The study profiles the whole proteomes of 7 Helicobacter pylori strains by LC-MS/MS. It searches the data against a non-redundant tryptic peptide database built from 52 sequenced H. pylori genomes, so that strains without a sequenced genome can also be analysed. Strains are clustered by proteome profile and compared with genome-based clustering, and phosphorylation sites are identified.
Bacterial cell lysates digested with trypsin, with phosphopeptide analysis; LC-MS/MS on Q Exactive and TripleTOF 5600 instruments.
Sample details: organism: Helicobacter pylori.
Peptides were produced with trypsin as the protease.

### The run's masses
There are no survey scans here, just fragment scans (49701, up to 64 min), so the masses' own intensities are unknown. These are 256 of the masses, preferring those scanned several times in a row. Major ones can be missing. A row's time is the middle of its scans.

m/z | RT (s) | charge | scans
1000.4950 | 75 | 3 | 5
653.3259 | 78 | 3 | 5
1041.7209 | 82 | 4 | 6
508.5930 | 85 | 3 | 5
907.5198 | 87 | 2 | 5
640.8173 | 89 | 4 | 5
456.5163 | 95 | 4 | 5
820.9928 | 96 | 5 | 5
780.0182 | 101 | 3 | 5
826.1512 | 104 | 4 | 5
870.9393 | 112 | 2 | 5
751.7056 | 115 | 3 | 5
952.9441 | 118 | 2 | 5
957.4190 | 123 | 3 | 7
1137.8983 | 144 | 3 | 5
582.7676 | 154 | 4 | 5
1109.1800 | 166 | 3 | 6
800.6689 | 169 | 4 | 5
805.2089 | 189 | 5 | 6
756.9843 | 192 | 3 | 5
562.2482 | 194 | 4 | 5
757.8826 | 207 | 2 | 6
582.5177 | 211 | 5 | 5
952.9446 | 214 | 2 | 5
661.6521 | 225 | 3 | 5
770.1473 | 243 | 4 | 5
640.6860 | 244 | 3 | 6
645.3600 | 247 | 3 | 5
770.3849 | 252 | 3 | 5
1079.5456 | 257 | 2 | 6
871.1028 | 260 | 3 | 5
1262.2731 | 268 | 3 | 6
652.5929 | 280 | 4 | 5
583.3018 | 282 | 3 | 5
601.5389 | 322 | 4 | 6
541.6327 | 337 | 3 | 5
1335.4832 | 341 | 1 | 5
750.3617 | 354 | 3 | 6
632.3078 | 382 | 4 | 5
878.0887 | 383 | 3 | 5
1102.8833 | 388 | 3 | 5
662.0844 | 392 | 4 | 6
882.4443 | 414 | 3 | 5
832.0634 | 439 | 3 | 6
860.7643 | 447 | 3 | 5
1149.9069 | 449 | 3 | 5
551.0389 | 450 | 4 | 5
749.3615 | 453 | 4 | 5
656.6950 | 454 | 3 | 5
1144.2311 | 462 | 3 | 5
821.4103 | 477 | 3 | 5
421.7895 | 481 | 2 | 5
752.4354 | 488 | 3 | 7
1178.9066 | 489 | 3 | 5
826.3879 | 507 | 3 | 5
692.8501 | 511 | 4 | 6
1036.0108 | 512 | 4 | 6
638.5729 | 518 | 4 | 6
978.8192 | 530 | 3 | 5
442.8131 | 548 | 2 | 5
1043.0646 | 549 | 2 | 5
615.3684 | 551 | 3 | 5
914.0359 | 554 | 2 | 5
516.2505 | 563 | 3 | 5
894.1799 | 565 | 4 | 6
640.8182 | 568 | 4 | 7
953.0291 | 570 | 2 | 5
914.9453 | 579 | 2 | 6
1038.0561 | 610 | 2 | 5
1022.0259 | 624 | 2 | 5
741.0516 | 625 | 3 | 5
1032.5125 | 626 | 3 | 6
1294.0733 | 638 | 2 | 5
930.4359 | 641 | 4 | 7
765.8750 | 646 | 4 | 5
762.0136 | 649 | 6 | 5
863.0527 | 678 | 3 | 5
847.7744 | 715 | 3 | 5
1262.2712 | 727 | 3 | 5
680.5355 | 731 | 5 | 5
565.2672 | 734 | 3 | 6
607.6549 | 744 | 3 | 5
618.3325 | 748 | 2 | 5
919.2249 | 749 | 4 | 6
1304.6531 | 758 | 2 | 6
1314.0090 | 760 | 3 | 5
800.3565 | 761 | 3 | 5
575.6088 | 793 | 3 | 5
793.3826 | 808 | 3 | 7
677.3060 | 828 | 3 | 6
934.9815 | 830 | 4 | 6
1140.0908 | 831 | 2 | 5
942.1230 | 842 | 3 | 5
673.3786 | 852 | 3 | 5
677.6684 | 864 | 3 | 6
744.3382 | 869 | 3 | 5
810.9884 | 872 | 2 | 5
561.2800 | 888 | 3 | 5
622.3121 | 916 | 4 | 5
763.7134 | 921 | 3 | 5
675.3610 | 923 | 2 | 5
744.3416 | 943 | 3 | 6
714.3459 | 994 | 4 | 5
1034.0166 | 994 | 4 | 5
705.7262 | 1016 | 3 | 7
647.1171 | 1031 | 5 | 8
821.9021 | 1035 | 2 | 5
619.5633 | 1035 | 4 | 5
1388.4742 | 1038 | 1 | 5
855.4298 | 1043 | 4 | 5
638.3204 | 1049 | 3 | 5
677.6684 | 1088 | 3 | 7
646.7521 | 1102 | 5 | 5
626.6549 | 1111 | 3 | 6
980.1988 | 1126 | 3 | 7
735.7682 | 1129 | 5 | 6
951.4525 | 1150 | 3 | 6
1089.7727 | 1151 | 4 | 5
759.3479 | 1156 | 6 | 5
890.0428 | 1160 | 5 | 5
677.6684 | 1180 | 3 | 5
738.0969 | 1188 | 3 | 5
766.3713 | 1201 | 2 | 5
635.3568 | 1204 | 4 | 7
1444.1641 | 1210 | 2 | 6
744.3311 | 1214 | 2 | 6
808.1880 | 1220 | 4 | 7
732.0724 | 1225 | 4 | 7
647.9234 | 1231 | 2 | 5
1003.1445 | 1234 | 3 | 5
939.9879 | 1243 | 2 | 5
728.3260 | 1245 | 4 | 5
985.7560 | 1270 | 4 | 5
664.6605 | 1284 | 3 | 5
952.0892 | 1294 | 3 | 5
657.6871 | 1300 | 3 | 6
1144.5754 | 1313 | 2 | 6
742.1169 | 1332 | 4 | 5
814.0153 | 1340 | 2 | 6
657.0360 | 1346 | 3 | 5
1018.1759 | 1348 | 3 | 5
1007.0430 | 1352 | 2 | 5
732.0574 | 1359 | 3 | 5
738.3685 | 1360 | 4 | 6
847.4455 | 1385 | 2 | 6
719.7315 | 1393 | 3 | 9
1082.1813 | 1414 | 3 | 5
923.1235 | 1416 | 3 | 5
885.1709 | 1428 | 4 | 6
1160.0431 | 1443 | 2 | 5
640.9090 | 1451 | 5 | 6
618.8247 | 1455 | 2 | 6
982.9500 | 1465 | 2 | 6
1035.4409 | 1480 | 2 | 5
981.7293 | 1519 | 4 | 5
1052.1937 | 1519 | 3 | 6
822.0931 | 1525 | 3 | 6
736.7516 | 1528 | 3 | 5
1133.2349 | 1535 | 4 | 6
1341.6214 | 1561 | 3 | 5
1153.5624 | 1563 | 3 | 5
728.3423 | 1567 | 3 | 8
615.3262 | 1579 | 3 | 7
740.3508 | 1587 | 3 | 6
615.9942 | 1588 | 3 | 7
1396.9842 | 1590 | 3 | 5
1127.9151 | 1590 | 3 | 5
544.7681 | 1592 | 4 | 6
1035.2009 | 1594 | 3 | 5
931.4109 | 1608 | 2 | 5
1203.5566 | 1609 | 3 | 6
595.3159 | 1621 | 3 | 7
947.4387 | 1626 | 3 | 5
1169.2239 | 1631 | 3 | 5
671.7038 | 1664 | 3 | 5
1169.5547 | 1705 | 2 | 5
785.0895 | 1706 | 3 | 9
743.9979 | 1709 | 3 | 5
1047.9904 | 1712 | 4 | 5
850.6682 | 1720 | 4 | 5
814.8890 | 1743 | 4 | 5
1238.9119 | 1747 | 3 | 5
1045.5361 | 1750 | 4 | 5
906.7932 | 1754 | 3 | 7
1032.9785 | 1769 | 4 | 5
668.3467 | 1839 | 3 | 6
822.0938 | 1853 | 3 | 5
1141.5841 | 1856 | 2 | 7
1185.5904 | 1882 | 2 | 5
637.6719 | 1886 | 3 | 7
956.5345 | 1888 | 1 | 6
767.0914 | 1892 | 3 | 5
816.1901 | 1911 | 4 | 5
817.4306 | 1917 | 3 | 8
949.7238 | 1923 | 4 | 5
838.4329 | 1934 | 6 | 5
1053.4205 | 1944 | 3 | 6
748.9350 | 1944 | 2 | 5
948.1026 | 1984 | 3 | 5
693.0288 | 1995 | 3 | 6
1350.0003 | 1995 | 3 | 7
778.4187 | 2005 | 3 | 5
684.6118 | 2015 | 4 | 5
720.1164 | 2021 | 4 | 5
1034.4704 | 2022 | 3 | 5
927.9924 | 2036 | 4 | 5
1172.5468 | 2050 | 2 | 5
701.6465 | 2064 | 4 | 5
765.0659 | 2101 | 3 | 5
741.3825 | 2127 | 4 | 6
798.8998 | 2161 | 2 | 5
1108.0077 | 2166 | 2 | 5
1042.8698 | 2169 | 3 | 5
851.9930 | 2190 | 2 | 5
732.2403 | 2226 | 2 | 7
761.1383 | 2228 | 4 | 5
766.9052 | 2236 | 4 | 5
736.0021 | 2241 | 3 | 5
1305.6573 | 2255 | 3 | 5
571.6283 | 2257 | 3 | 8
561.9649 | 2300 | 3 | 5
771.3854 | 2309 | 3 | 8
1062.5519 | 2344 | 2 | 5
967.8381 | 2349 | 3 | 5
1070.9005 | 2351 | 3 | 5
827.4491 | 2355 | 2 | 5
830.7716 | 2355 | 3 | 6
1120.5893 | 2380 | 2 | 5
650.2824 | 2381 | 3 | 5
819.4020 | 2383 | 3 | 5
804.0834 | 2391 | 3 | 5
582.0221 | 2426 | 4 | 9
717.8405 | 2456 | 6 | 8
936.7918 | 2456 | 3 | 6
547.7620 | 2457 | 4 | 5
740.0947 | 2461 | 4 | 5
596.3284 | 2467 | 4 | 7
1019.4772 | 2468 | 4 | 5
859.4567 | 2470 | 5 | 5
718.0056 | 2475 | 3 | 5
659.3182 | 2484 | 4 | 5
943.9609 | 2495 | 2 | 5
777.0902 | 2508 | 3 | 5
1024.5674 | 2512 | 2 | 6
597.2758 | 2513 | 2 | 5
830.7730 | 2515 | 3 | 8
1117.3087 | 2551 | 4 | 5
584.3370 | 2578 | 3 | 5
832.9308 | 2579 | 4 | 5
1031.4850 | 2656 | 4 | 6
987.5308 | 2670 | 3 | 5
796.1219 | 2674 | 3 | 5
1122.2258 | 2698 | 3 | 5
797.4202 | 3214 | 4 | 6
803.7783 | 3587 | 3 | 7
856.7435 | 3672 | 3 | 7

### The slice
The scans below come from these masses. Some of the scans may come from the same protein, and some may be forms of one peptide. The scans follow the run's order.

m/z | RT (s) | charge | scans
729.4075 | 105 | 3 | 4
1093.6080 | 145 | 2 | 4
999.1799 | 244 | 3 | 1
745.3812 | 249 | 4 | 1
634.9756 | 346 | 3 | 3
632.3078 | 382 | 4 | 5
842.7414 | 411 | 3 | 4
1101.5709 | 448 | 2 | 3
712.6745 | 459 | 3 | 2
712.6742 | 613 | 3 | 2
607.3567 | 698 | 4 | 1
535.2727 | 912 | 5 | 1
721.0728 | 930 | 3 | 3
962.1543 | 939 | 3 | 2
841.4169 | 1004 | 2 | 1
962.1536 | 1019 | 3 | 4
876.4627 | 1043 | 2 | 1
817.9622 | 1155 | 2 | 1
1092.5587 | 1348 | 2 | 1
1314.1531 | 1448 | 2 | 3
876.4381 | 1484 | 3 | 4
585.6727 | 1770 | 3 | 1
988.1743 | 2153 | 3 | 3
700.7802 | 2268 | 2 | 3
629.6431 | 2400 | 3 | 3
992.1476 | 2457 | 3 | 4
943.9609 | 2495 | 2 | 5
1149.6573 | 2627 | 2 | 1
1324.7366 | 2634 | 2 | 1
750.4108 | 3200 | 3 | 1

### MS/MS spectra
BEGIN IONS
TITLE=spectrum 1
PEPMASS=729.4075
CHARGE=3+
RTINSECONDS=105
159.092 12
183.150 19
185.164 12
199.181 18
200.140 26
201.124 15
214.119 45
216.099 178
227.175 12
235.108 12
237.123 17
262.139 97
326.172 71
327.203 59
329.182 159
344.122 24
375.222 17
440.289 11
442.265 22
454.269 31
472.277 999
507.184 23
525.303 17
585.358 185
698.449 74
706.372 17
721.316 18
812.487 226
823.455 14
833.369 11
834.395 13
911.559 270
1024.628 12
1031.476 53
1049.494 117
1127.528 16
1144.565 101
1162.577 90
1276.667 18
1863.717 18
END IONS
Best match: TNLLTYGGGGDLIVNLIPLDK
How sure: 99%
Other contenders: n/a
From: Outer membrane beta-barrel protein (B0X56_08200, A0A1A9GTB0)
Peak annotations: y2+ = 262.139 | y3+ = 375.222 | y4+ = 472.277 | y5+ = 585.358 | y6+ = 698.449 | y7+ = 812.487 | y8+ = 911.559 | y9+ = 1024.628 | b2+ = 216.099 | b3+ = 329.182 | b4+ = 442.265 | b6+ = 706.372 | b11+ = 1049.494 | b12+ = 1162.577 | y4-H2O+ = 454.269 | b5-H2O+ = 525.303 | b11-H2O+ = 1031.476 | b12-H2O+ = 1144.565 | int LL-CO = 199.181 | int VN = 214.119 | int LL = 227.175 | int PLD = 326.172 | int IVN = 327.203 | int LIVN = 440.289

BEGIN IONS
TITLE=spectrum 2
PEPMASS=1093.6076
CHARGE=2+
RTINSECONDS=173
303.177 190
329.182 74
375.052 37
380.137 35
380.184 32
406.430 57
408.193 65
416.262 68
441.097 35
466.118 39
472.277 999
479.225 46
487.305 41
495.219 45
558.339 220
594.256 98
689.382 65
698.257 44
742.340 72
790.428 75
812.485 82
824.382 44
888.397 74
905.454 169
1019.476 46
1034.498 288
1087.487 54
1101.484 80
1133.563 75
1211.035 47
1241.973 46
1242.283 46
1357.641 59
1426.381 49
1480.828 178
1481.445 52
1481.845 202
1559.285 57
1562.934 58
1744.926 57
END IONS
Same neutral mass as scan 1, in a different charge state. Recurring here: scan 1's b3+, y4+ and y7+.
Best match: TNLLTYGGGGDLIVNLIPLDK
How sure: 90%
Other contenders: n/a
From: Outer membrane beta-barrel protein (B0X56_08200, A0A1A9GTB0)
Peak annotations: y4+ = 472.277 | y7+ = 812.485 | y15+ = 1480.828 | y17+ = 1744.926 | b3+ = 329.182

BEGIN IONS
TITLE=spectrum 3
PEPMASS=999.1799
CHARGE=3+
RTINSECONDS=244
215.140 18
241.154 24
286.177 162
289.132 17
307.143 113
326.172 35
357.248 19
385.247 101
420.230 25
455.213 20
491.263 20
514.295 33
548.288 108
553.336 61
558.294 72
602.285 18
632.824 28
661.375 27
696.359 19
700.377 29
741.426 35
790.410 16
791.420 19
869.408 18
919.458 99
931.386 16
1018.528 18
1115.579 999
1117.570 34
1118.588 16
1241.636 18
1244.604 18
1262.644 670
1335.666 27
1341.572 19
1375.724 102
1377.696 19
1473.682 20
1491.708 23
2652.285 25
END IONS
Best match: TALVSVM[Oxidation]WANNETGLIFPIEEIGAIC[Carbamidomethyl]K isolated at M+3
How sure: 85%
Other contenders: n/a
From: Cysteine desulfurase IscS (iscS, Q9ZML2)
Peak annotations: y2+ = 307.143 | y3+ = 420.230 | y4+ = 491.263 | y5+ = 548.288 | y6+ = 661.375 | y7+ = 790.410 | y8+ = 919.458 | b3+ = 286.177 | b4+ = 385.247 | y2-H2O+ = 289.132 | b6-H2O+ = 553.336 | b7-H2O+ = 700.377 | b14-NH3+ = 1473.682 | a4+ = 357.248 | y7+ M+1 = 791.420

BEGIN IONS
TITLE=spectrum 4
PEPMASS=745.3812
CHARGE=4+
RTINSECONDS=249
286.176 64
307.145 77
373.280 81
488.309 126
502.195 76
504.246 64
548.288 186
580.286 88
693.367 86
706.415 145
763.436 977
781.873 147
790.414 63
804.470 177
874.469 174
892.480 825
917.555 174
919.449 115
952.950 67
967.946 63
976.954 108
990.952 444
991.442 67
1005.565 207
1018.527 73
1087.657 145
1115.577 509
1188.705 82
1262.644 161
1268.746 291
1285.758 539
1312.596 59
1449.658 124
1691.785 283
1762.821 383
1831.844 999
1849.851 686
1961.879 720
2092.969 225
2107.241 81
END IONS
Best match: TALVSVM[Oxidation]WANNETGLIFPVEEIGAIC[Carbamidomethyl]K
How sure: 90%
Other contenders: n/a
From: a variant or close relative of Cysteine desulfurase IscS (iscS, Q9ZML2)
Peak annotations: y2+ = 307.145 | y5+ = 548.288 | y7+ = 790.414 | y8+ = 919.449 | y9+ = 1018.527 | y10+ = 1115.577 | y11+ = 1262.644 | b3+ = 286.176

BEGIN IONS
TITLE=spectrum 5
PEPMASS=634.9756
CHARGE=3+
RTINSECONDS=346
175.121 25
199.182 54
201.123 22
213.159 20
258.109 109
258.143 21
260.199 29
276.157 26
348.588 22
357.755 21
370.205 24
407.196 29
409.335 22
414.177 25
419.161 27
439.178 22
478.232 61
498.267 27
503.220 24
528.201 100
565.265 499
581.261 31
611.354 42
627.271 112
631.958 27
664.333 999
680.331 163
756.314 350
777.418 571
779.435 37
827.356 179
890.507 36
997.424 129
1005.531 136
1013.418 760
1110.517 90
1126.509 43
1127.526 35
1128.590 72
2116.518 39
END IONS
Best match: HM[Oxidation]GWVEAADLIVSAMEK
How sure: 98%
Other contenders: n/a
From: Isocitrate dehydrogenase [NADP] (icd, P56063)
Peak annotations: y2+ = 276.157 | y3+ = 407.196 | y4+ = 478.232 | y5+ = 565.265 | y6+ = 664.333 | y7+ = 777.418 | y8+ = 890.507 | y9+ = 1005.531 | b4+ = 528.201 | b5+ = 627.271 | b6+ = 756.314 | b7+ = 827.356 | b7++ = 414.177 | b9+ = 1013.418 | b10+ = 1126.509 | y2-H2O+ = 258.143 | int IV = 213.159 | int AAD = 258.109 | int SAME = 419.161

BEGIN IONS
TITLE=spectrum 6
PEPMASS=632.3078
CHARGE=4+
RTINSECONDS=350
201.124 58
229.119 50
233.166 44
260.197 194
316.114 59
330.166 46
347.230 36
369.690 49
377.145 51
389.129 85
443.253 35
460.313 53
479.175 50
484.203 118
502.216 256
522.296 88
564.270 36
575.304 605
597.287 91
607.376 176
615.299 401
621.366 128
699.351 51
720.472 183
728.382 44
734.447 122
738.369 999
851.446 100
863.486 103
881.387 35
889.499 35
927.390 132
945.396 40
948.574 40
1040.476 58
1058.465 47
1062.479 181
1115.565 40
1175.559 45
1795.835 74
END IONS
Best match: FNDMAGNEEAKEEVVEIVDFLK
How sure: 90%
Other contenders: n/a
From: ATP-dependent zinc metalloprotease FtsH (ftsH, P71408)
Peak annotations: y2+ = 260.197 | y4+ = 522.296 | y5+ = 621.366 | y6+ = 734.447 | y7+ = 863.486 | b3+ = 377.145
Likely interfering peptide: LGDTDLIAEVEHDYTIYGEELK/4 at m/z 631.56, with b5+ = 502.216 | y5+ = 575.304 | b6+ = 615.299 | b7+ = 728.382 | y6+ = 738.369 | y7+ = 851.446 | y9+ = 1115.565 | y15+ = 1795.835

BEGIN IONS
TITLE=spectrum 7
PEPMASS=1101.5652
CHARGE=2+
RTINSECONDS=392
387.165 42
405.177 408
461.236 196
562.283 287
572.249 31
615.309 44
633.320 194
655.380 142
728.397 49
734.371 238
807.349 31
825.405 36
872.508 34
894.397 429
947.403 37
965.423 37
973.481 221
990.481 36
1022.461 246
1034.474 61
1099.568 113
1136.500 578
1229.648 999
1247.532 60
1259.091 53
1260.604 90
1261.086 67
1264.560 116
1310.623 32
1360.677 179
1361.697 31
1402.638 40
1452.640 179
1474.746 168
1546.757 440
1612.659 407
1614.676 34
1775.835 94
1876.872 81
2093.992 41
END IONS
Best match: VLITDWNMPEMN[Deamidated]GLDLVIK
How sure: 75%
Other contenders: n/a
From: Response regulator (F7218_01385, A0A0J8HCK5), if the peptide is right
Peak annotations: y8+ = 872.508 | y11+ = 1229.648 | y12+ = 1360.677 | y13+ = 1474.746 | y15+ = 1775.835 | y16+ = 1876.872 | b6+ = 728.397 | b8+ = 973.481 | b7-NH3+ = 825.405

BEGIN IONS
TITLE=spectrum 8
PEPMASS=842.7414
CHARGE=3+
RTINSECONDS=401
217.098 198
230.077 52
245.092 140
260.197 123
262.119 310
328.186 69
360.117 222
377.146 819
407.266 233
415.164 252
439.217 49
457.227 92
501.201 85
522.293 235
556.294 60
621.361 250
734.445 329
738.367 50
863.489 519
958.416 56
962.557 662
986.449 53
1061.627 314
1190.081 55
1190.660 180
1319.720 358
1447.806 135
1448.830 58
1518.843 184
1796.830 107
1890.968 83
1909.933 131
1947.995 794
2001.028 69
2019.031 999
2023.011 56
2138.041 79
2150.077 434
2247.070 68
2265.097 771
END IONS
The same neutral mass as scan 6, at another charge. Recurring here: that scan's b3+, y2+, y4+, y5+, y6+ and y7+.
Best match: FNDMAGNEEAKEEVVEIVDFLK
How sure: 99%
Other contenders: n/a
From: ATP-dependent zinc metalloprotease FtsH (ftsH, P71408)
Peak annotations: y2+ = 260.197 | y3+ = 407.266 | y4+ = 522.293 | y5+ = 621.361 | y6+ = 734.445 | y7+ = 863.489 | y8+ = 962.557 | y9+ = 1061.627 | y10+ = 1190.660 | y11+ = 1319.720 | y12+ = 1447.806 | y13+ = 1518.843 | y16+ = 1890.968 | y17+ = 1947.995 | y18+ = 2019.031 | y19+ = 2150.077 | y20+ = 2265.097 | y21++ = 1190.081 | b2+ = 262.119 | b3+ = 377.146 | y18-H2O+ = 2001.028 | y20-H2O+ = 2247.070 | b2-NH3+ = 245.092 | b3-NH3+ = 360.117 | int ND = 230.077 | int EVV = 328.186 | int EEVV = 457.227

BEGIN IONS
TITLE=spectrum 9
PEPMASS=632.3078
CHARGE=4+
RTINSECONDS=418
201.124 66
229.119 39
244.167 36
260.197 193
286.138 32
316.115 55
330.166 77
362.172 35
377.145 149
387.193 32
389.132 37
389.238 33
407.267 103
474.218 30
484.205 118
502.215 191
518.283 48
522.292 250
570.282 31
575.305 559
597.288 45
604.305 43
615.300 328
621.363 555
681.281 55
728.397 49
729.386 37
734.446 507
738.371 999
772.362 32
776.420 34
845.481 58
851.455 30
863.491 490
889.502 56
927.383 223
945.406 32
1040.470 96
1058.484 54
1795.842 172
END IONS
The same precursor as scan 6. The peaks in common include that scan's b3+, y2+, y4+, y5+, y6+ and y7+.
Best match: FNDMAGNEEAKEEVVEIVDFLK
How sure: 90%
Other contenders: n/a
From: ATP-dependent zinc metalloprotease FtsH (ftsH, P71408)
Peak annotations: y2+ = 260.197 | y3+ = 407.267 | y4+ = 522.292 | y5+ = 621.363 | y6+ = 734.446 | y7+ = 863.491 | b3+ = 377.145 | y7-H2O+ = 845.481 | int VDF = 362.172
Likely interfering peptide: LGDTDLIAEVEHDYTIYGEELK/4 at m/z 631.56, with b3+ = 286.138 | y3+ = 389.238 | b5+ = 502.215 | y4+ = 518.283 | y5+ = 575.305 | b6+ = 615.300 | y6+ = 738.371 | y7+ = 851.455 | y15+ = 1795.842

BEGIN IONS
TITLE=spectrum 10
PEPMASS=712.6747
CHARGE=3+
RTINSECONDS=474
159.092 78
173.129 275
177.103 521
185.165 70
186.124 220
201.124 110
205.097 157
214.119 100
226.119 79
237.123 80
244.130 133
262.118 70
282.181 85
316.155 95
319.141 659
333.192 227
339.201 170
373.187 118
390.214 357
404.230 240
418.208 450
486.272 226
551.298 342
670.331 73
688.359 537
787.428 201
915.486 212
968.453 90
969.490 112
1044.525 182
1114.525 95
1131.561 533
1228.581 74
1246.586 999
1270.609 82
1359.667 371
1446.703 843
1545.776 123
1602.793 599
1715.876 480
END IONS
Best match: VIYLAGGC[Carbamidomethyl]FWGLEAYMER isolated at M+1
How sure: 55%
Other contenders: AYEGLSESYRYGLGAEKDK [5%]
The evidence is split between these peptides.
From: Peptide methionine sulfoxide reductase MsrA/MsrB (msrAB, Q9ZMK8), if the peptide is right
Peak annotations (best match): y8+ = 968.453 | a2+ = 185.165 | Imm-W = 159.092

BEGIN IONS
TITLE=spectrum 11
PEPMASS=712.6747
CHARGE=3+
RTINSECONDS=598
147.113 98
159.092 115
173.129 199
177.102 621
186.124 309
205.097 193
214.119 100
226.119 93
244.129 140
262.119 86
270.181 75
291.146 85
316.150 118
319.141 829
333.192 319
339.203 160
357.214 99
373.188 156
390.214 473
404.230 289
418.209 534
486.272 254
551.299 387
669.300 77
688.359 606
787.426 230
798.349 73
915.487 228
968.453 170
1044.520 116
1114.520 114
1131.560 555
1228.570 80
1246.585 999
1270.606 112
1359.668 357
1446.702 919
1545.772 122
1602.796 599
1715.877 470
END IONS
Best match: VIYLAGGC[Carbamidomethyl]FWGLEAYMER isolated at M+1
How sure: 60%
Other contenders: n/a
From: Peptide methionine sulfoxide reductase MsrA/MsrB (msrAB, Q9ZMK8), if the peptide is right
Peak annotations: y5+ = 669.300 | y6+ = 798.349 | y8+ = 968.453 | Imm-W = 159.092

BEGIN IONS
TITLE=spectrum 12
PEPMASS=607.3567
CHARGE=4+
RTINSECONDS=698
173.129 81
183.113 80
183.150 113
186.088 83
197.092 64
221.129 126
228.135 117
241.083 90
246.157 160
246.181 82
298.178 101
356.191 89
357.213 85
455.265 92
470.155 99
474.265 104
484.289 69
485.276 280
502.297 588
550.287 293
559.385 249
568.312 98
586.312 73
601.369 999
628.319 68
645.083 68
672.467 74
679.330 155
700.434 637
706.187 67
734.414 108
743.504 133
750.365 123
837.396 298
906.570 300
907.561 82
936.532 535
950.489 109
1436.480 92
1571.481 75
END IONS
Best match: KAHQSLSAIPLSSSLYAIISVLK
How sure: 30%
Other contenders: KAHQSLSAIPISSSLYAIISVLK [30%]
Leucine and isoleucine cannot be told apart here.
From: 50S ribosomal protein L22 (NCTC13094_01091, A0A377RSZ9), if the peptide is right
Peak annotations (best match): y5+ = 559.385 | y6+ = 672.467 | y7+ = 743.504 | y8+ = 906.570 | b9+ = 936.532 | b2-NH3+ = 183.113

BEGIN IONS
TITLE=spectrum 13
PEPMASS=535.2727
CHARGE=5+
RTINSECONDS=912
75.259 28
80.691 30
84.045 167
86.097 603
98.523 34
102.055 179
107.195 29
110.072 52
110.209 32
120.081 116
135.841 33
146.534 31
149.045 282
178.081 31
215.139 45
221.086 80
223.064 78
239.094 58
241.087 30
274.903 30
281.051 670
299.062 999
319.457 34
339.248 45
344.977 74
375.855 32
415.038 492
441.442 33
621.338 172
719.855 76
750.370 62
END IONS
Best match: IRDNIVAAHFGEDLEEIEGFLER
How sure: 60%
Other contenders: n/a
From: Putative phosphate permease HP_1491 (HP_1491, O26024) (or a close relative), if the peptide is right
Peak annotations: y5+ = 621.338 | y6+ = 750.370 | b13++ = 719.855 | Imm-E-H2O = 84.045 | Imm-L/I = 86.097 | Imm-E = 102.055 | Imm-H = 110.072 | Imm-F = 120.081

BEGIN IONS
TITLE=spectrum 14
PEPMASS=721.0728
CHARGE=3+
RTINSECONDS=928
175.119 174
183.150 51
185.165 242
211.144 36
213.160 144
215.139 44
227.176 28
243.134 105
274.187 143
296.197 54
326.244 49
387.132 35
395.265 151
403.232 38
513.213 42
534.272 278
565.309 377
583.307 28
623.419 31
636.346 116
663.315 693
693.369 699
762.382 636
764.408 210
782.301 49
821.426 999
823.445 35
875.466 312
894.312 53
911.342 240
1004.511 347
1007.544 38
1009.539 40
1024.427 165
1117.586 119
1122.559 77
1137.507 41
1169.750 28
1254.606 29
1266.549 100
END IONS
Best match: no peptide assigned
Seems to contain ions of: LVLSLPLVAMDSVGAGAGSFVR/3 at m/z 720.40, with y1+ = 175.119 | b2+ = 213.160 | y2+ = 274.187 | b3+ = 326.244 | y5+ = 565.309 | y6+ = 636.346 | y7+ = 693.369 | y8+ = 764.408 | y9+ = 821.426 | y12+ = 1122.559

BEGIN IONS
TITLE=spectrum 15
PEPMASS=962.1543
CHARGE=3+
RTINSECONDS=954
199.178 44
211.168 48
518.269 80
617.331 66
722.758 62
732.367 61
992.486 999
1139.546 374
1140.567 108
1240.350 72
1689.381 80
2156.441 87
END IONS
Best match: FALGLIGGVQLAGNTWM[Oxidation]FPYDVNQTR
How sure: 60%
Other contenders: n/a
From: Outer membrane beta-barrel protein (B0X56_08200, A0A1A9GTB0), if the peptide is right
Peak annotations: y4+ = 518.269 | y5+ = 617.331 | y6+ = 732.367 | y8+ = 992.486 | y9+ = 1139.546

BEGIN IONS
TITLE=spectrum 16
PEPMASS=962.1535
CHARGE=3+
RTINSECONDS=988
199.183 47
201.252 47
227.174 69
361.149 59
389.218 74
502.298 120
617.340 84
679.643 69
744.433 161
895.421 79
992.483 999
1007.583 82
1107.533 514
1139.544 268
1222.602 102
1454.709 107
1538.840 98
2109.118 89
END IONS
Best match: FALGLIGGVQLAGNTWM[Oxidation]FPYDVNQTR
How sure: 60%
Other contenders: n/a
From: Outer membrane beta-barrel protein (B0X56_08200, A0A1A9GTB0), if the peptide is right
Peak annotations: y5+ = 617.340 | y7+ = 895.421 | y8+ = 992.483 | y9+ = 1139.544 | b4+ = 389.218 | b5+ = 502.298 | int LI = 227.174

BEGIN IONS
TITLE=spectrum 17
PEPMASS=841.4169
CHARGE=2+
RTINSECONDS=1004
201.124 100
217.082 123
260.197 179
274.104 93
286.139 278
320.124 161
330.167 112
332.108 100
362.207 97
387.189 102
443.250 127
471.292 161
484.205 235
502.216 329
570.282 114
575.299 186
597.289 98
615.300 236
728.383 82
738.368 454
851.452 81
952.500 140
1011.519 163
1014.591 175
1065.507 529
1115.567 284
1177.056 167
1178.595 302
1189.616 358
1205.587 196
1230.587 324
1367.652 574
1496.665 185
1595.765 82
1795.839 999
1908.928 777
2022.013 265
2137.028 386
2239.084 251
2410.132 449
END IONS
Best match: GFDALLGYQFFFEK
How sure: 90%
Other contenders: n/a
From: Outer membrane protein (A0A060PQ77)
Peak annotations: y4+ = 570.282 | y8+ = 1065.507 | y9+ = 1178.595 | b3+ = 320.124
Likely interfering peptide: LGDTDLIAEVEHDYTIYGEELK/3 at m/z 841.74, with y2+ = 260.197 | b3+ = 286.139 | b4+ = 387.189 | b5+ = 502.216 | b6+ = 615.300 | b7+ = 728.383 | y6+ = 738.368 | y7+ = 851.452 | y8+ = 952.500 | y9+ = 1115.567 | y10+ = 1230.587 | y11+ = 1367.652 | y13+ = 1595.765 | y15+ = 1795.839 | y16+ = 1908.928 | y17+ = 2022.013 | y18+ = 2137.028 | y21+ = 2410.132

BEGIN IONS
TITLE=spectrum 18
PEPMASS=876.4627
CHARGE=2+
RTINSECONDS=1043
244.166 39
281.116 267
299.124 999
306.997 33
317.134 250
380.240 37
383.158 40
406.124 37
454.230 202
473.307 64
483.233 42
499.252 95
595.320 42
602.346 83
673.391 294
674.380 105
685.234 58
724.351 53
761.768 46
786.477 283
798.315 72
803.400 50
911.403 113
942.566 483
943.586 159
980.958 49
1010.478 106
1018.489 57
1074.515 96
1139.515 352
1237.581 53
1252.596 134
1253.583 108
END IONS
Best match: no peptide assigned

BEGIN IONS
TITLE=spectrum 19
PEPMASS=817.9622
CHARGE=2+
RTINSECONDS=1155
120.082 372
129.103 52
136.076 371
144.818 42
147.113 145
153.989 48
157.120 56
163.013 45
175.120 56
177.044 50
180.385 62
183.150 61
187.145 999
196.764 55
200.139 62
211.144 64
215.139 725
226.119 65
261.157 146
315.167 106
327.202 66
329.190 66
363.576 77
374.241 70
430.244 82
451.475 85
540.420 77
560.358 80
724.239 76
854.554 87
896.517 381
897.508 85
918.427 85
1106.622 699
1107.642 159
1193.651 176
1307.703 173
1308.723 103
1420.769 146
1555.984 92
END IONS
Best match: TLLNSPLFFDILGGK
How sure: 99%
Other contenders: n/a
From: Heat-inducible transcription repressor HrcA (hrcA, O24933)
Peak annotations: y1+ = 147.113 | y3+ = 261.157 | y4+ = 374.241 | y10+ = 1106.622 | y11+ = 1193.651 | y12+ = 1307.703 | y13+ = 1420.769 | b2+ = 215.139 | y1-H2O+ = 129.103 | a2+ = 187.145 | int PL-CO = 183.150 | int PL = 211.144 | int LNS = 315.167 | Imm-F = 120.082

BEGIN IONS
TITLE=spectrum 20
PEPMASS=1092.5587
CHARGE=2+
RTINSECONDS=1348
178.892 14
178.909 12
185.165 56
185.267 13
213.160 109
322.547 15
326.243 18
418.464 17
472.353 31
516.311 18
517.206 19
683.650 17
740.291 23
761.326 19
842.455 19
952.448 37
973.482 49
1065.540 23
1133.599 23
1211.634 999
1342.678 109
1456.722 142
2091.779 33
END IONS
Best match: VLITDWNMPEMN[Ammonia-loss]GLDLVIK
How sure: 35%
Other contenders: n/a
From: Response regulator (F7218_01385, A0A0J8HCK5), if the peptide is right
Peak annotations: y4+ = 472.353 | y11+ = 1211.634 | y12+ = 1342.678 | y13+ = 1456.722 | b2+ = 213.160 | b3+ = 326.243 | b8+ = 973.482 | a2+ = 185.165 | int TDWN = 517.206

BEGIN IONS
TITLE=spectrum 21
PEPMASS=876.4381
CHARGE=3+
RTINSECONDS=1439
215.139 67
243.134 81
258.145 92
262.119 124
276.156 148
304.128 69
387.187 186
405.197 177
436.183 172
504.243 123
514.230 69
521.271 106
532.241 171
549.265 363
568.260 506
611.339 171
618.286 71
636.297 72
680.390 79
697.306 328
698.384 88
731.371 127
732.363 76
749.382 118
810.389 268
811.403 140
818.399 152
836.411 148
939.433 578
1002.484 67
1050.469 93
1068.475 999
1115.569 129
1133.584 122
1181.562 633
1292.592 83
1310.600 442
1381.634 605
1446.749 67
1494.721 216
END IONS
Best match: SSFNISLSPSLLAEIEEIEYEEK
How sure: 99%
Other contenders: n/a
From: Ribbon-helix-helix protein, CopG family (C2842_03190, A0A1V3A560)
Peak annotations: y2+ = 276.156 | y3+ = 405.197 | y4+ = 568.260 | y5+ = 697.306 | y6+ = 810.389 | y7+ = 939.433 | y8+ = 1068.475 | y9+ = 1181.562 | y10+ = 1310.600 | y11+ = 1381.634 | y12+ = 1494.721 | b4+ = 436.183 | b5+ = 549.265 | b6+ = 636.297 | b7+ = 749.382 | b8+ = 836.411 | b11+ = 1133.584 | b14+ = 1446.749 | y2-H2O+ = 258.145 | y3-H2O+ = 387.187 | y8-H2O+ = 1050.469 | y10-H2O+ = 1292.592 | b3-H2O+ = 304.128 | b5-NH3+ = 532.241 | b6-H2O+ = 618.286 | b7-H2O+ = 731.371 | b7-NH3+ = 732.363 | b8-H2O+ = 818.399 | b10-H2O+ = 1002.484 | b11-H2O+ = 1115.569 | a5+ = 521.271 | int EI-CO = 215.139 | int EI = 243.134 | int FN = 262.119 | int PSLLAE = 611.339

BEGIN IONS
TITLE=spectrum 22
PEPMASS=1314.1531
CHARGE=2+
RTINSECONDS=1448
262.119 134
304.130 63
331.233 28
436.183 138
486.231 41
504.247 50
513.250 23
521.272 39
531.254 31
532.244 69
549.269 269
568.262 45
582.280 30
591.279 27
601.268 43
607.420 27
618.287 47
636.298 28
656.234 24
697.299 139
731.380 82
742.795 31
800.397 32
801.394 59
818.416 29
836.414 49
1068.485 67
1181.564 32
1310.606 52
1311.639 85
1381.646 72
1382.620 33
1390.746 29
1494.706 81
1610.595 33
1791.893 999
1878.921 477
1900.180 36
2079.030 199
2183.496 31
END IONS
The same neutral mass as scan 21, in a different charge state and at about the same time. The peaks in common include that scan's b8+, y4+, y5+, y8+, y9+, y10+, y11+ and y12+.
Best match: SSFNISLSPSLLAEIEEIEYEEK
How sure: 99%
Other contenders: n/a
From: Ribbon-helix-helix protein, CopG family (C2842_03190, A0A1V3A560)
Peak annotations: y4+ = 568.262 | y5+ = 697.299 | y8+ = 1068.485 | y9+ = 1181.564 | y10+ = 1310.606 | y11+ = 1381.646 | y12+ = 1494.706 | y15+ = 1791.893 | y16+ = 1878.921 | y18+ = 2079.030 | b4+ = 436.183 | b5+ = 549.269 | b6+ = 636.298 | b8+ = 836.414 | b3-H2O+ = 304.130 | b5-H2O+ = 531.254 | b5-NH3+ = 532.244 | b6-H2O+ = 618.287 | b7-H2O+ = 731.380 | b8-H2O+ = 818.416 | a5+ = 521.272 | int FN = 262.119

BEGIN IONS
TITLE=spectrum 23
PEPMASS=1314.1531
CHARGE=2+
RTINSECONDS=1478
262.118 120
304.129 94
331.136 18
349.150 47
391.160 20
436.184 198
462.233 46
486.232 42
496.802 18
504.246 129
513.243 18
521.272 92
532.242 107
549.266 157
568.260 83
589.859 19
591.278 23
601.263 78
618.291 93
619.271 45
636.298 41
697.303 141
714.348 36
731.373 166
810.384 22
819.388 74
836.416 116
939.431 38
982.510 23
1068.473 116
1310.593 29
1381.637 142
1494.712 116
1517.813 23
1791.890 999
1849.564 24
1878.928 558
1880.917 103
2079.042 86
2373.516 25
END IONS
Same precursor as scan 22. The peaks in common include that scan's y5+, y8+, y10+, y11+, y12+, y15+, y16+ and y18+.
Best match: SSFNISLSPSLLAEIEEIEYEEK
How sure: 99%
Other contenders: n/a
From: Ribbon-helix-helix protein, CopG family (C2842_03190, A0A1V3A560)
Peak annotations: y4+ = 568.260 | y5+ = 697.303 | y6+ = 810.384 | y7+ = 939.431 | y8+ = 1068.473 | y10+ = 1310.593 | y11+ = 1381.637 | y12+ = 1494.712 | y15+ = 1791.890 | y16+ = 1878.928 | y18+ = 2079.042 | b4+ = 436.184 | b5+ = 549.266 | b6+ = 636.298 | b8+ = 836.416 | b3-H2O+ = 304.129 | b5-NH3+ = 532.242 | b6-H2O+ = 618.291 | b6-NH3+ = 619.271 | b7-H2O+ = 731.373 | b8-NH3+ = 819.388 | a5+ = 521.272 | int FN = 262.118 | int SFN = 349.150 | int SFNI = 462.233

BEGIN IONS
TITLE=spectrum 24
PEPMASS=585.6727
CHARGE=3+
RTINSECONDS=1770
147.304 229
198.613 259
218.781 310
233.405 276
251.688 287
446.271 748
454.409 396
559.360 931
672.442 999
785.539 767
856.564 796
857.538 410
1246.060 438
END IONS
Best match: LEDLSNNIAILIGTLR
How sure: 90%
Other contenders: n/a
From: Apolipoprotein N-acyltransferase (F7218_00230, A0A7K1NY39)
Peak annotations: y4+ = 446.271 | y5+ = 559.360 | y6+ = 672.442 | y7+ = 785.539 | y8+ = 856.564

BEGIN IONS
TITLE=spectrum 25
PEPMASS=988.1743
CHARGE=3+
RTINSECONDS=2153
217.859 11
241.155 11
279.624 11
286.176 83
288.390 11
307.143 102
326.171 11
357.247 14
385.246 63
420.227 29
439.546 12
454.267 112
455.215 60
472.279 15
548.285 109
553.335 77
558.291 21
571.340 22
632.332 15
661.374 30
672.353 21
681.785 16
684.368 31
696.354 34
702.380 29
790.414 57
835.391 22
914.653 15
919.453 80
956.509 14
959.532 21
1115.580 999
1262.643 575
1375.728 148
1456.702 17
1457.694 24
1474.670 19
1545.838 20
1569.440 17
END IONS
Compared with scan 4, the neutral mass is about 15.99 Da lighter. Shared peaks include that scan's b3+, y2+, y5+, y7+, y8+, y10+ and y11+.
Best match: TALVSVMWANNETGLIFPVEEIGAIC[Carbamidomethyl]K
How sure: 99%
Other contenders: n/a
From: a variant or close relative of Cysteine desulfurase IscS (iscS, Q9ZML2)
Peak annotations: y2+ = 307.143 | y3+ = 420.227 | y5+ = 548.285 | y6+ = 661.374 | y7+ = 790.414 | y8+ = 919.453 | y10+ = 1115.580 | y10++ = 558.291 | y11+ = 1262.643 | y12+ = 1375.728 | y14+ = 1545.838 | b3+ = 286.176 | b4+ = 385.246 | b5+ = 472.279 | b6+ = 571.340 | b7+ = 702.380 | b5-H2O+ = 454.267 | b6-H2O+ = 553.335 | b7-H2O+ = 684.368 | b14-H2O+ = 1456.702 | a4+ = 357.247 | int PVE = 326.171 | int PVEE = 455.215 | b14-H2O+ M+1 = 1457.694

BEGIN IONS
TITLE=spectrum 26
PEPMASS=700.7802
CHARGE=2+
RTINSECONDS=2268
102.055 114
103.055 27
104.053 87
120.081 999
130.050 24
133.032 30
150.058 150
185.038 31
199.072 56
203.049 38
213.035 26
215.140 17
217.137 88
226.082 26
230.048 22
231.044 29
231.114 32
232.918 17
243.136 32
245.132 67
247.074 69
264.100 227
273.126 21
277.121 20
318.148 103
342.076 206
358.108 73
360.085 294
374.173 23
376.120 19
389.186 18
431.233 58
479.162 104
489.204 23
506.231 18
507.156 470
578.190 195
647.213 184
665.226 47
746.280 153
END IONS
Best match: C[Pyro-carbamidomethyl]SEFASVMIENM
How sure: 75%
Other contenders: n/a
From: Isocitrate dehydrogenase [NADP] (icd, P56063), if the peptide is right
Peak annotations: y1+ = 150.058 | y2+ = 264.100 | y4+ = 506.231 | b2+ = 231.044 | b3+ = 360.085 | b4+ = 507.156 | b5+ = 578.190 | b6+ = 665.226 | y2-NH3+ = 247.074 | y3-NH3+ = 376.120 | y4-NH3+ = 489.204 | b2-H2O+ = 213.035 | b3-H2O+ = 342.076 | b6-H2O+ = 647.213 | b7-H2O+ = 746.280 | a2+ = 203.049 | a4+ = 479.162 | int IE-CO = 215.140 | int MI-CO = 217.137 | int VM = 231.114 | int IE = 243.136 | int MI = 245.132 | int EF = 277.121 | int SVM = 318.148 | int MIE = 374.173 | int ASVM = 389.186 | int SVMI = 431.233 | Imm-E = 102.055 | Imm-M = 104.053 | Imm-F = 120.081

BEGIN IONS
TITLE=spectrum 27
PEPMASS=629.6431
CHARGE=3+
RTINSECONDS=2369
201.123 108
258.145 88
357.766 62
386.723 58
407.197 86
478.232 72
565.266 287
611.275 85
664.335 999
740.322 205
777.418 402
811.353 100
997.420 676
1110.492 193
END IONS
Compared with scan 5, the neutral mass is about 16.00 Da lighter. Shared peaks include that scan's y3+, y4+, y5+, y6+ and y7+. Moved by the same mass: scan 5's b5+ to 611.275, b6+ to 740.322, b7+ to 811.353, b9+ to 997.420, b10+ to 1110.492.
Best match: HMGWVEAADLIVSAMEK
How sure: 99%
Other contenders: n/a
From: Isocitrate dehydrogenase [NADP] (icd, P56063)
Peak annotations: y3+ = 407.197 | y4+ = 478.232 | y5+ = 565.266 | y6+ = 664.335 | y7+ = 777.418 | b5+ = 611.275 | b6+ = 740.322 | b7+ = 811.353 | b9+ = 997.420 | b10+ = 1110.492 | y2-H2O+ = 258.145

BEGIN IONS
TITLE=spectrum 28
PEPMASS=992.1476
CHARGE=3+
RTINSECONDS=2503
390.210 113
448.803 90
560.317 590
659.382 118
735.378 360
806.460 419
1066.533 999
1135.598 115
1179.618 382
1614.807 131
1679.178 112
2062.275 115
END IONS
Best match: AVAGEAHVPFFSM[Oxidation]GGSSFIEMFVGLGASR
How sure: 90%
Other contenders: n/a
From: ATP-dependent zinc metalloprotease FtsH (ftsH, P71408)
Peak annotations: y4+ = 390.210 | y6+ = 560.317 | y7+ = 659.382 | y8+ = 806.460 | y10+ = 1066.533 | y11+ = 1179.618 | y16+ = 1614.807 | b8+ = 735.378

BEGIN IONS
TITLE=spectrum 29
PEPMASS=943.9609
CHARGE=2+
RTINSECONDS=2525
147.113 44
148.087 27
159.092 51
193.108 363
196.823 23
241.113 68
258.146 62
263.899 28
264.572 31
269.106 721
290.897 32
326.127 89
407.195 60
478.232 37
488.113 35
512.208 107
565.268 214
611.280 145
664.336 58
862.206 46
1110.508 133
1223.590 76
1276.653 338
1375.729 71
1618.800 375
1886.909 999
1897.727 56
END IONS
The same neutral mass as scan 27, at another charge, but 3 min later. The peaks in common include scan 27's b5+, b10+, y3+, y4+, y5+ and y6+.
Best match: HMGWVEAADLIVSAMEK
How sure: 99%
Other contenders: n/a
From: Isocitrate dehydrogenase [NADP] (icd, P56063)
Peak annotations: y1+ = 147.113 | y3+ = 407.195 | y4+ = 478.232 | y5+ = 565.268 | y6+ = 664.336 | y12+ = 1276.653 | y13+ = 1375.729 | y15+ = 1618.800 | b2+ = 269.106 | b3+ = 326.127 | b4+ = 512.208 | b5+ = 611.280 | b10+ = 1110.508 | b11+ = 1223.590 | y2-H2O+ = 258.146 | a2+ = 241.113 | prec+ = 1886.909 | Imm-W = 159.092

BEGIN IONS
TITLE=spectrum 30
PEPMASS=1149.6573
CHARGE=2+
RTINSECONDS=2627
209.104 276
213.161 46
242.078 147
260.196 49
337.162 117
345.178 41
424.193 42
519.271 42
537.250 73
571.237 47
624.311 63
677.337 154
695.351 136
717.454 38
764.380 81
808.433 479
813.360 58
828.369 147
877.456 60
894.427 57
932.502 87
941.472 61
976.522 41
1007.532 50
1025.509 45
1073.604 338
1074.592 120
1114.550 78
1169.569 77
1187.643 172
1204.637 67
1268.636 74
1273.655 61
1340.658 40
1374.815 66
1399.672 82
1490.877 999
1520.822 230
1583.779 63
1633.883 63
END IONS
Best match: AHQSLSAIPLSSSLYAIISVLK
How sure: 45%
Other contenders: AHQSLSAIPISSSLYAIISVLK [45%]
Leucine and isoleucine cannot be told apart here.
From: 50S ribosomal protein L22 (NCTC13094_01091, A0A377RSZ9)
Peak annotations (best match): y2+ = 260.196 | y14+ = 1490.877 | b2+ = 209.104 | b3+ = 337.162 | b4+ = 424.193 | b6+ = 624.311 | b7+ = 695.351 | b8+ = 808.433 | b5-H2O+ = 519.271 | b7-H2O+ = 677.337 | int VL = 213.161

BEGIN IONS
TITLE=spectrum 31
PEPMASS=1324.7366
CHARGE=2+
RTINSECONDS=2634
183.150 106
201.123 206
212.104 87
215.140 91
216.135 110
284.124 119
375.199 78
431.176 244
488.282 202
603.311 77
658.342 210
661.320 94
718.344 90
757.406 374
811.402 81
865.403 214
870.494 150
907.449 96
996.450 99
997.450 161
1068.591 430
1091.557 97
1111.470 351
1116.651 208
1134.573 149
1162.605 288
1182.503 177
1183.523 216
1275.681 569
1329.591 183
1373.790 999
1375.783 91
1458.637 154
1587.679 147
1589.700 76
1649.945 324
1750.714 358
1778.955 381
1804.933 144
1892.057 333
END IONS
Best match: AISKEEVLEYIGSLSVLELSELVK
How sure: 90%
Other contenders: n/a
From: Large ribosomal subunit protein bL12 (rplL, P55834)
Peak annotations: y10+ = 1116.651 | y13+ = 1373.790 | y15+ = 1649.945 | y16+ = 1778.955 | y17+ = 1892.057 | b6+ = 658.342 | b7+ = 757.406 | b8+ = 870.494 | b10+ = 1162.605 | b11+ = 1275.681 | int IS = 201.123 | int SK = 216.135

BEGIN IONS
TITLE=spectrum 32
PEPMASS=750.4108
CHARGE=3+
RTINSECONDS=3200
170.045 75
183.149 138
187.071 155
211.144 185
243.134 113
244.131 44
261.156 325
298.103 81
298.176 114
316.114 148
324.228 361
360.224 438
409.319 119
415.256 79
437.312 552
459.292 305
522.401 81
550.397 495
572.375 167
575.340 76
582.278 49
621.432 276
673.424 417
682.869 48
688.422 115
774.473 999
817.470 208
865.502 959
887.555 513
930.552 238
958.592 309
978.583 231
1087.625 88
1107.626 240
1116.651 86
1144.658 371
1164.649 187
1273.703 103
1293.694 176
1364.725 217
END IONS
Best match: EEVLEYIGSLSVLELSELVK
How sure: 90%
Other contenders: n/a
From: Large ribosomal subunit protein bL12 (rplL, P55834)
Peak annotations: y5+ = 575.340 | y6+ = 688.422 | y7+ = 817.470 | y8+ = 930.552 | y10+ = 1116.651 | b5-H2O+ = 582.278

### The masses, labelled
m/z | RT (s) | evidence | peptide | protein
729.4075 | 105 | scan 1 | TNLLTYGGGGDLIVNLIPLDK | Outer membrane beta-barrel protein (A0A1A9GTB0)
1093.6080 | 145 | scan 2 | TNLLTYGGGGDLIVNLIPLDK | Outer membrane beta-barrel protein (A0A1A9GTB0)
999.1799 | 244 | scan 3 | TALVSVM[Oxidation]WANNETGLIFPIEEIGAIC[Carbamidomethyl]K isolated at M+3 | iscS
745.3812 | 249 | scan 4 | TALVSVM[Oxidation]WANNETGLIFPVEEIGAIC[Carbamidomethyl]K | a variant or close relative of iscS
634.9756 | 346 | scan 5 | HM[Oxidation]GWVEAADLIVSAMEK | icd
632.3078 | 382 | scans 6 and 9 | FNDMAGNEEAKEEVVEIVDFLK | ftsH
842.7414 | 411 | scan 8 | FNDMAGNEEAKEEVVEIVDFLK | ftsH
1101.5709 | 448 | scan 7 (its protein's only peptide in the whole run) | VLITDWNMPEMN[Deamidated]GLDLVIK (uncertain) | Response regulator (A0A0J8HCK5), if the peptide is right (rests on one peptide)
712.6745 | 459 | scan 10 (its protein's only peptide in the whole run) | VIYLAGGC[Carbamidomethyl]FWGLEAYMER isolated at M+1 (uncertain) | msrAB, if the peptide is right (rests on one peptide)
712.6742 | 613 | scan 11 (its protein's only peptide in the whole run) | VIYLAGGC[Carbamidomethyl]FWGLEAYMER isolated at M+1 (uncertain) | msrAB, if the peptide is right (rests on one peptide)
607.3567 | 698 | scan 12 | KAHQSLSAIPLSSSLYAIISVLK (only a guess) | 50S ribosomal protein L22 (A0A377RSZ9), if the peptide is right
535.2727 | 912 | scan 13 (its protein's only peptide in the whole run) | IRDNIVAAHFGEDLEEIEGFLER (uncertain) | HP_1491 (or a close relative), if the peptide is right (rests on one peptide)
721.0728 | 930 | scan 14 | no label | -
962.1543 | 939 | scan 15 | FALGLIGGVQLAGNTWM[Oxidation]FPYDVNQTR (uncertain) | Outer membrane beta-barrel protein (A0A1A9GTB0), if the peptide is right
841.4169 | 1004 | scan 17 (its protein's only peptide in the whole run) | GFDALLGYQFFFEK | Outer membrane protein (A0A060PQ77) (rests on one peptide)
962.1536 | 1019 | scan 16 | FALGLIGGVQLAGNTWM[Oxidation]FPYDVNQTR (uncertain) | Outer membrane beta-barrel protein (A0A1A9GTB0), if the peptide is right
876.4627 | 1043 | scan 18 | no label | -
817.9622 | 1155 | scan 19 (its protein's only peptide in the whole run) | TLLNSPLFFDILGGK | hrcA (rests on one peptide)
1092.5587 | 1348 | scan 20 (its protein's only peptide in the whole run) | VLITDWNMPEMN[Ammonia-loss]GLDLVIK (only a guess) | Response regulator (A0A0J8HCK5), if the peptide is right (rests on one peptide)
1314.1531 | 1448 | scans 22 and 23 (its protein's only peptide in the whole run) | SSFNISLSPSLLAEIEEIEYEEK | Ribbon-helix-helix protein, CopG family (A0A1V3A560) (rests on one peptide)
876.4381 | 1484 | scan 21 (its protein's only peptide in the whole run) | SSFNISLSPSLLAEIEEIEYEEK | Ribbon-helix-helix protein, CopG family (A0A1V3A560) (rests on one peptide)
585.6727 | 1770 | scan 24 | LEDLSNNIAILIGTLR | Apolipoprotein N-acyltransferase (A0A7K1NY39)
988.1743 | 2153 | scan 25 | TALVSVMWANNETGLIFPVEEIGAIC[Carbamidomethyl]K | a variant or close relative of iscS
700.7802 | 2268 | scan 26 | C[Pyro-carbamidomethyl]SEFASVMIENM (uncertain) | icd, if the peptide is right
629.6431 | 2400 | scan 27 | HMGWVEAADLIVSAMEK | icd
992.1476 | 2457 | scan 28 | AVAGEAHVPFFSM[Oxidation]GGSSFIEMFVGLGASR | ftsH
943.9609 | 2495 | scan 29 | HMGWVEAADLIVSAMEK | icd
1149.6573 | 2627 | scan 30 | AHQSLSAIPLSSSLYAIISVLK (I or L uncertain) | 50S ribosomal protein L22 (A0A377RSZ9)
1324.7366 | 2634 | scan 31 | AISKEEVLEYIGSLSVLELSELVK | rplL
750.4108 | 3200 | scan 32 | EEVLEYIGSLSVLELSELVK | rplL

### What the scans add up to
- Scans 3, 4 and 25: 2 peptides of Cysteine desulfurase IscS (iscS, Q9ZML2) or of its close relatives.
- Scans 6, 8, 9 and 28: 2 peptides of ATP-dependent zinc metalloprotease FtsH (ftsH, P71408). These scans cover residues 169-190 and 222-250 of its 632 residues.
- Scans 31 and 32: 2 peptides of Large ribosomal subunit protein bL12 (rplL, P55834). These scans cover residues 2-25 of its 125 residues.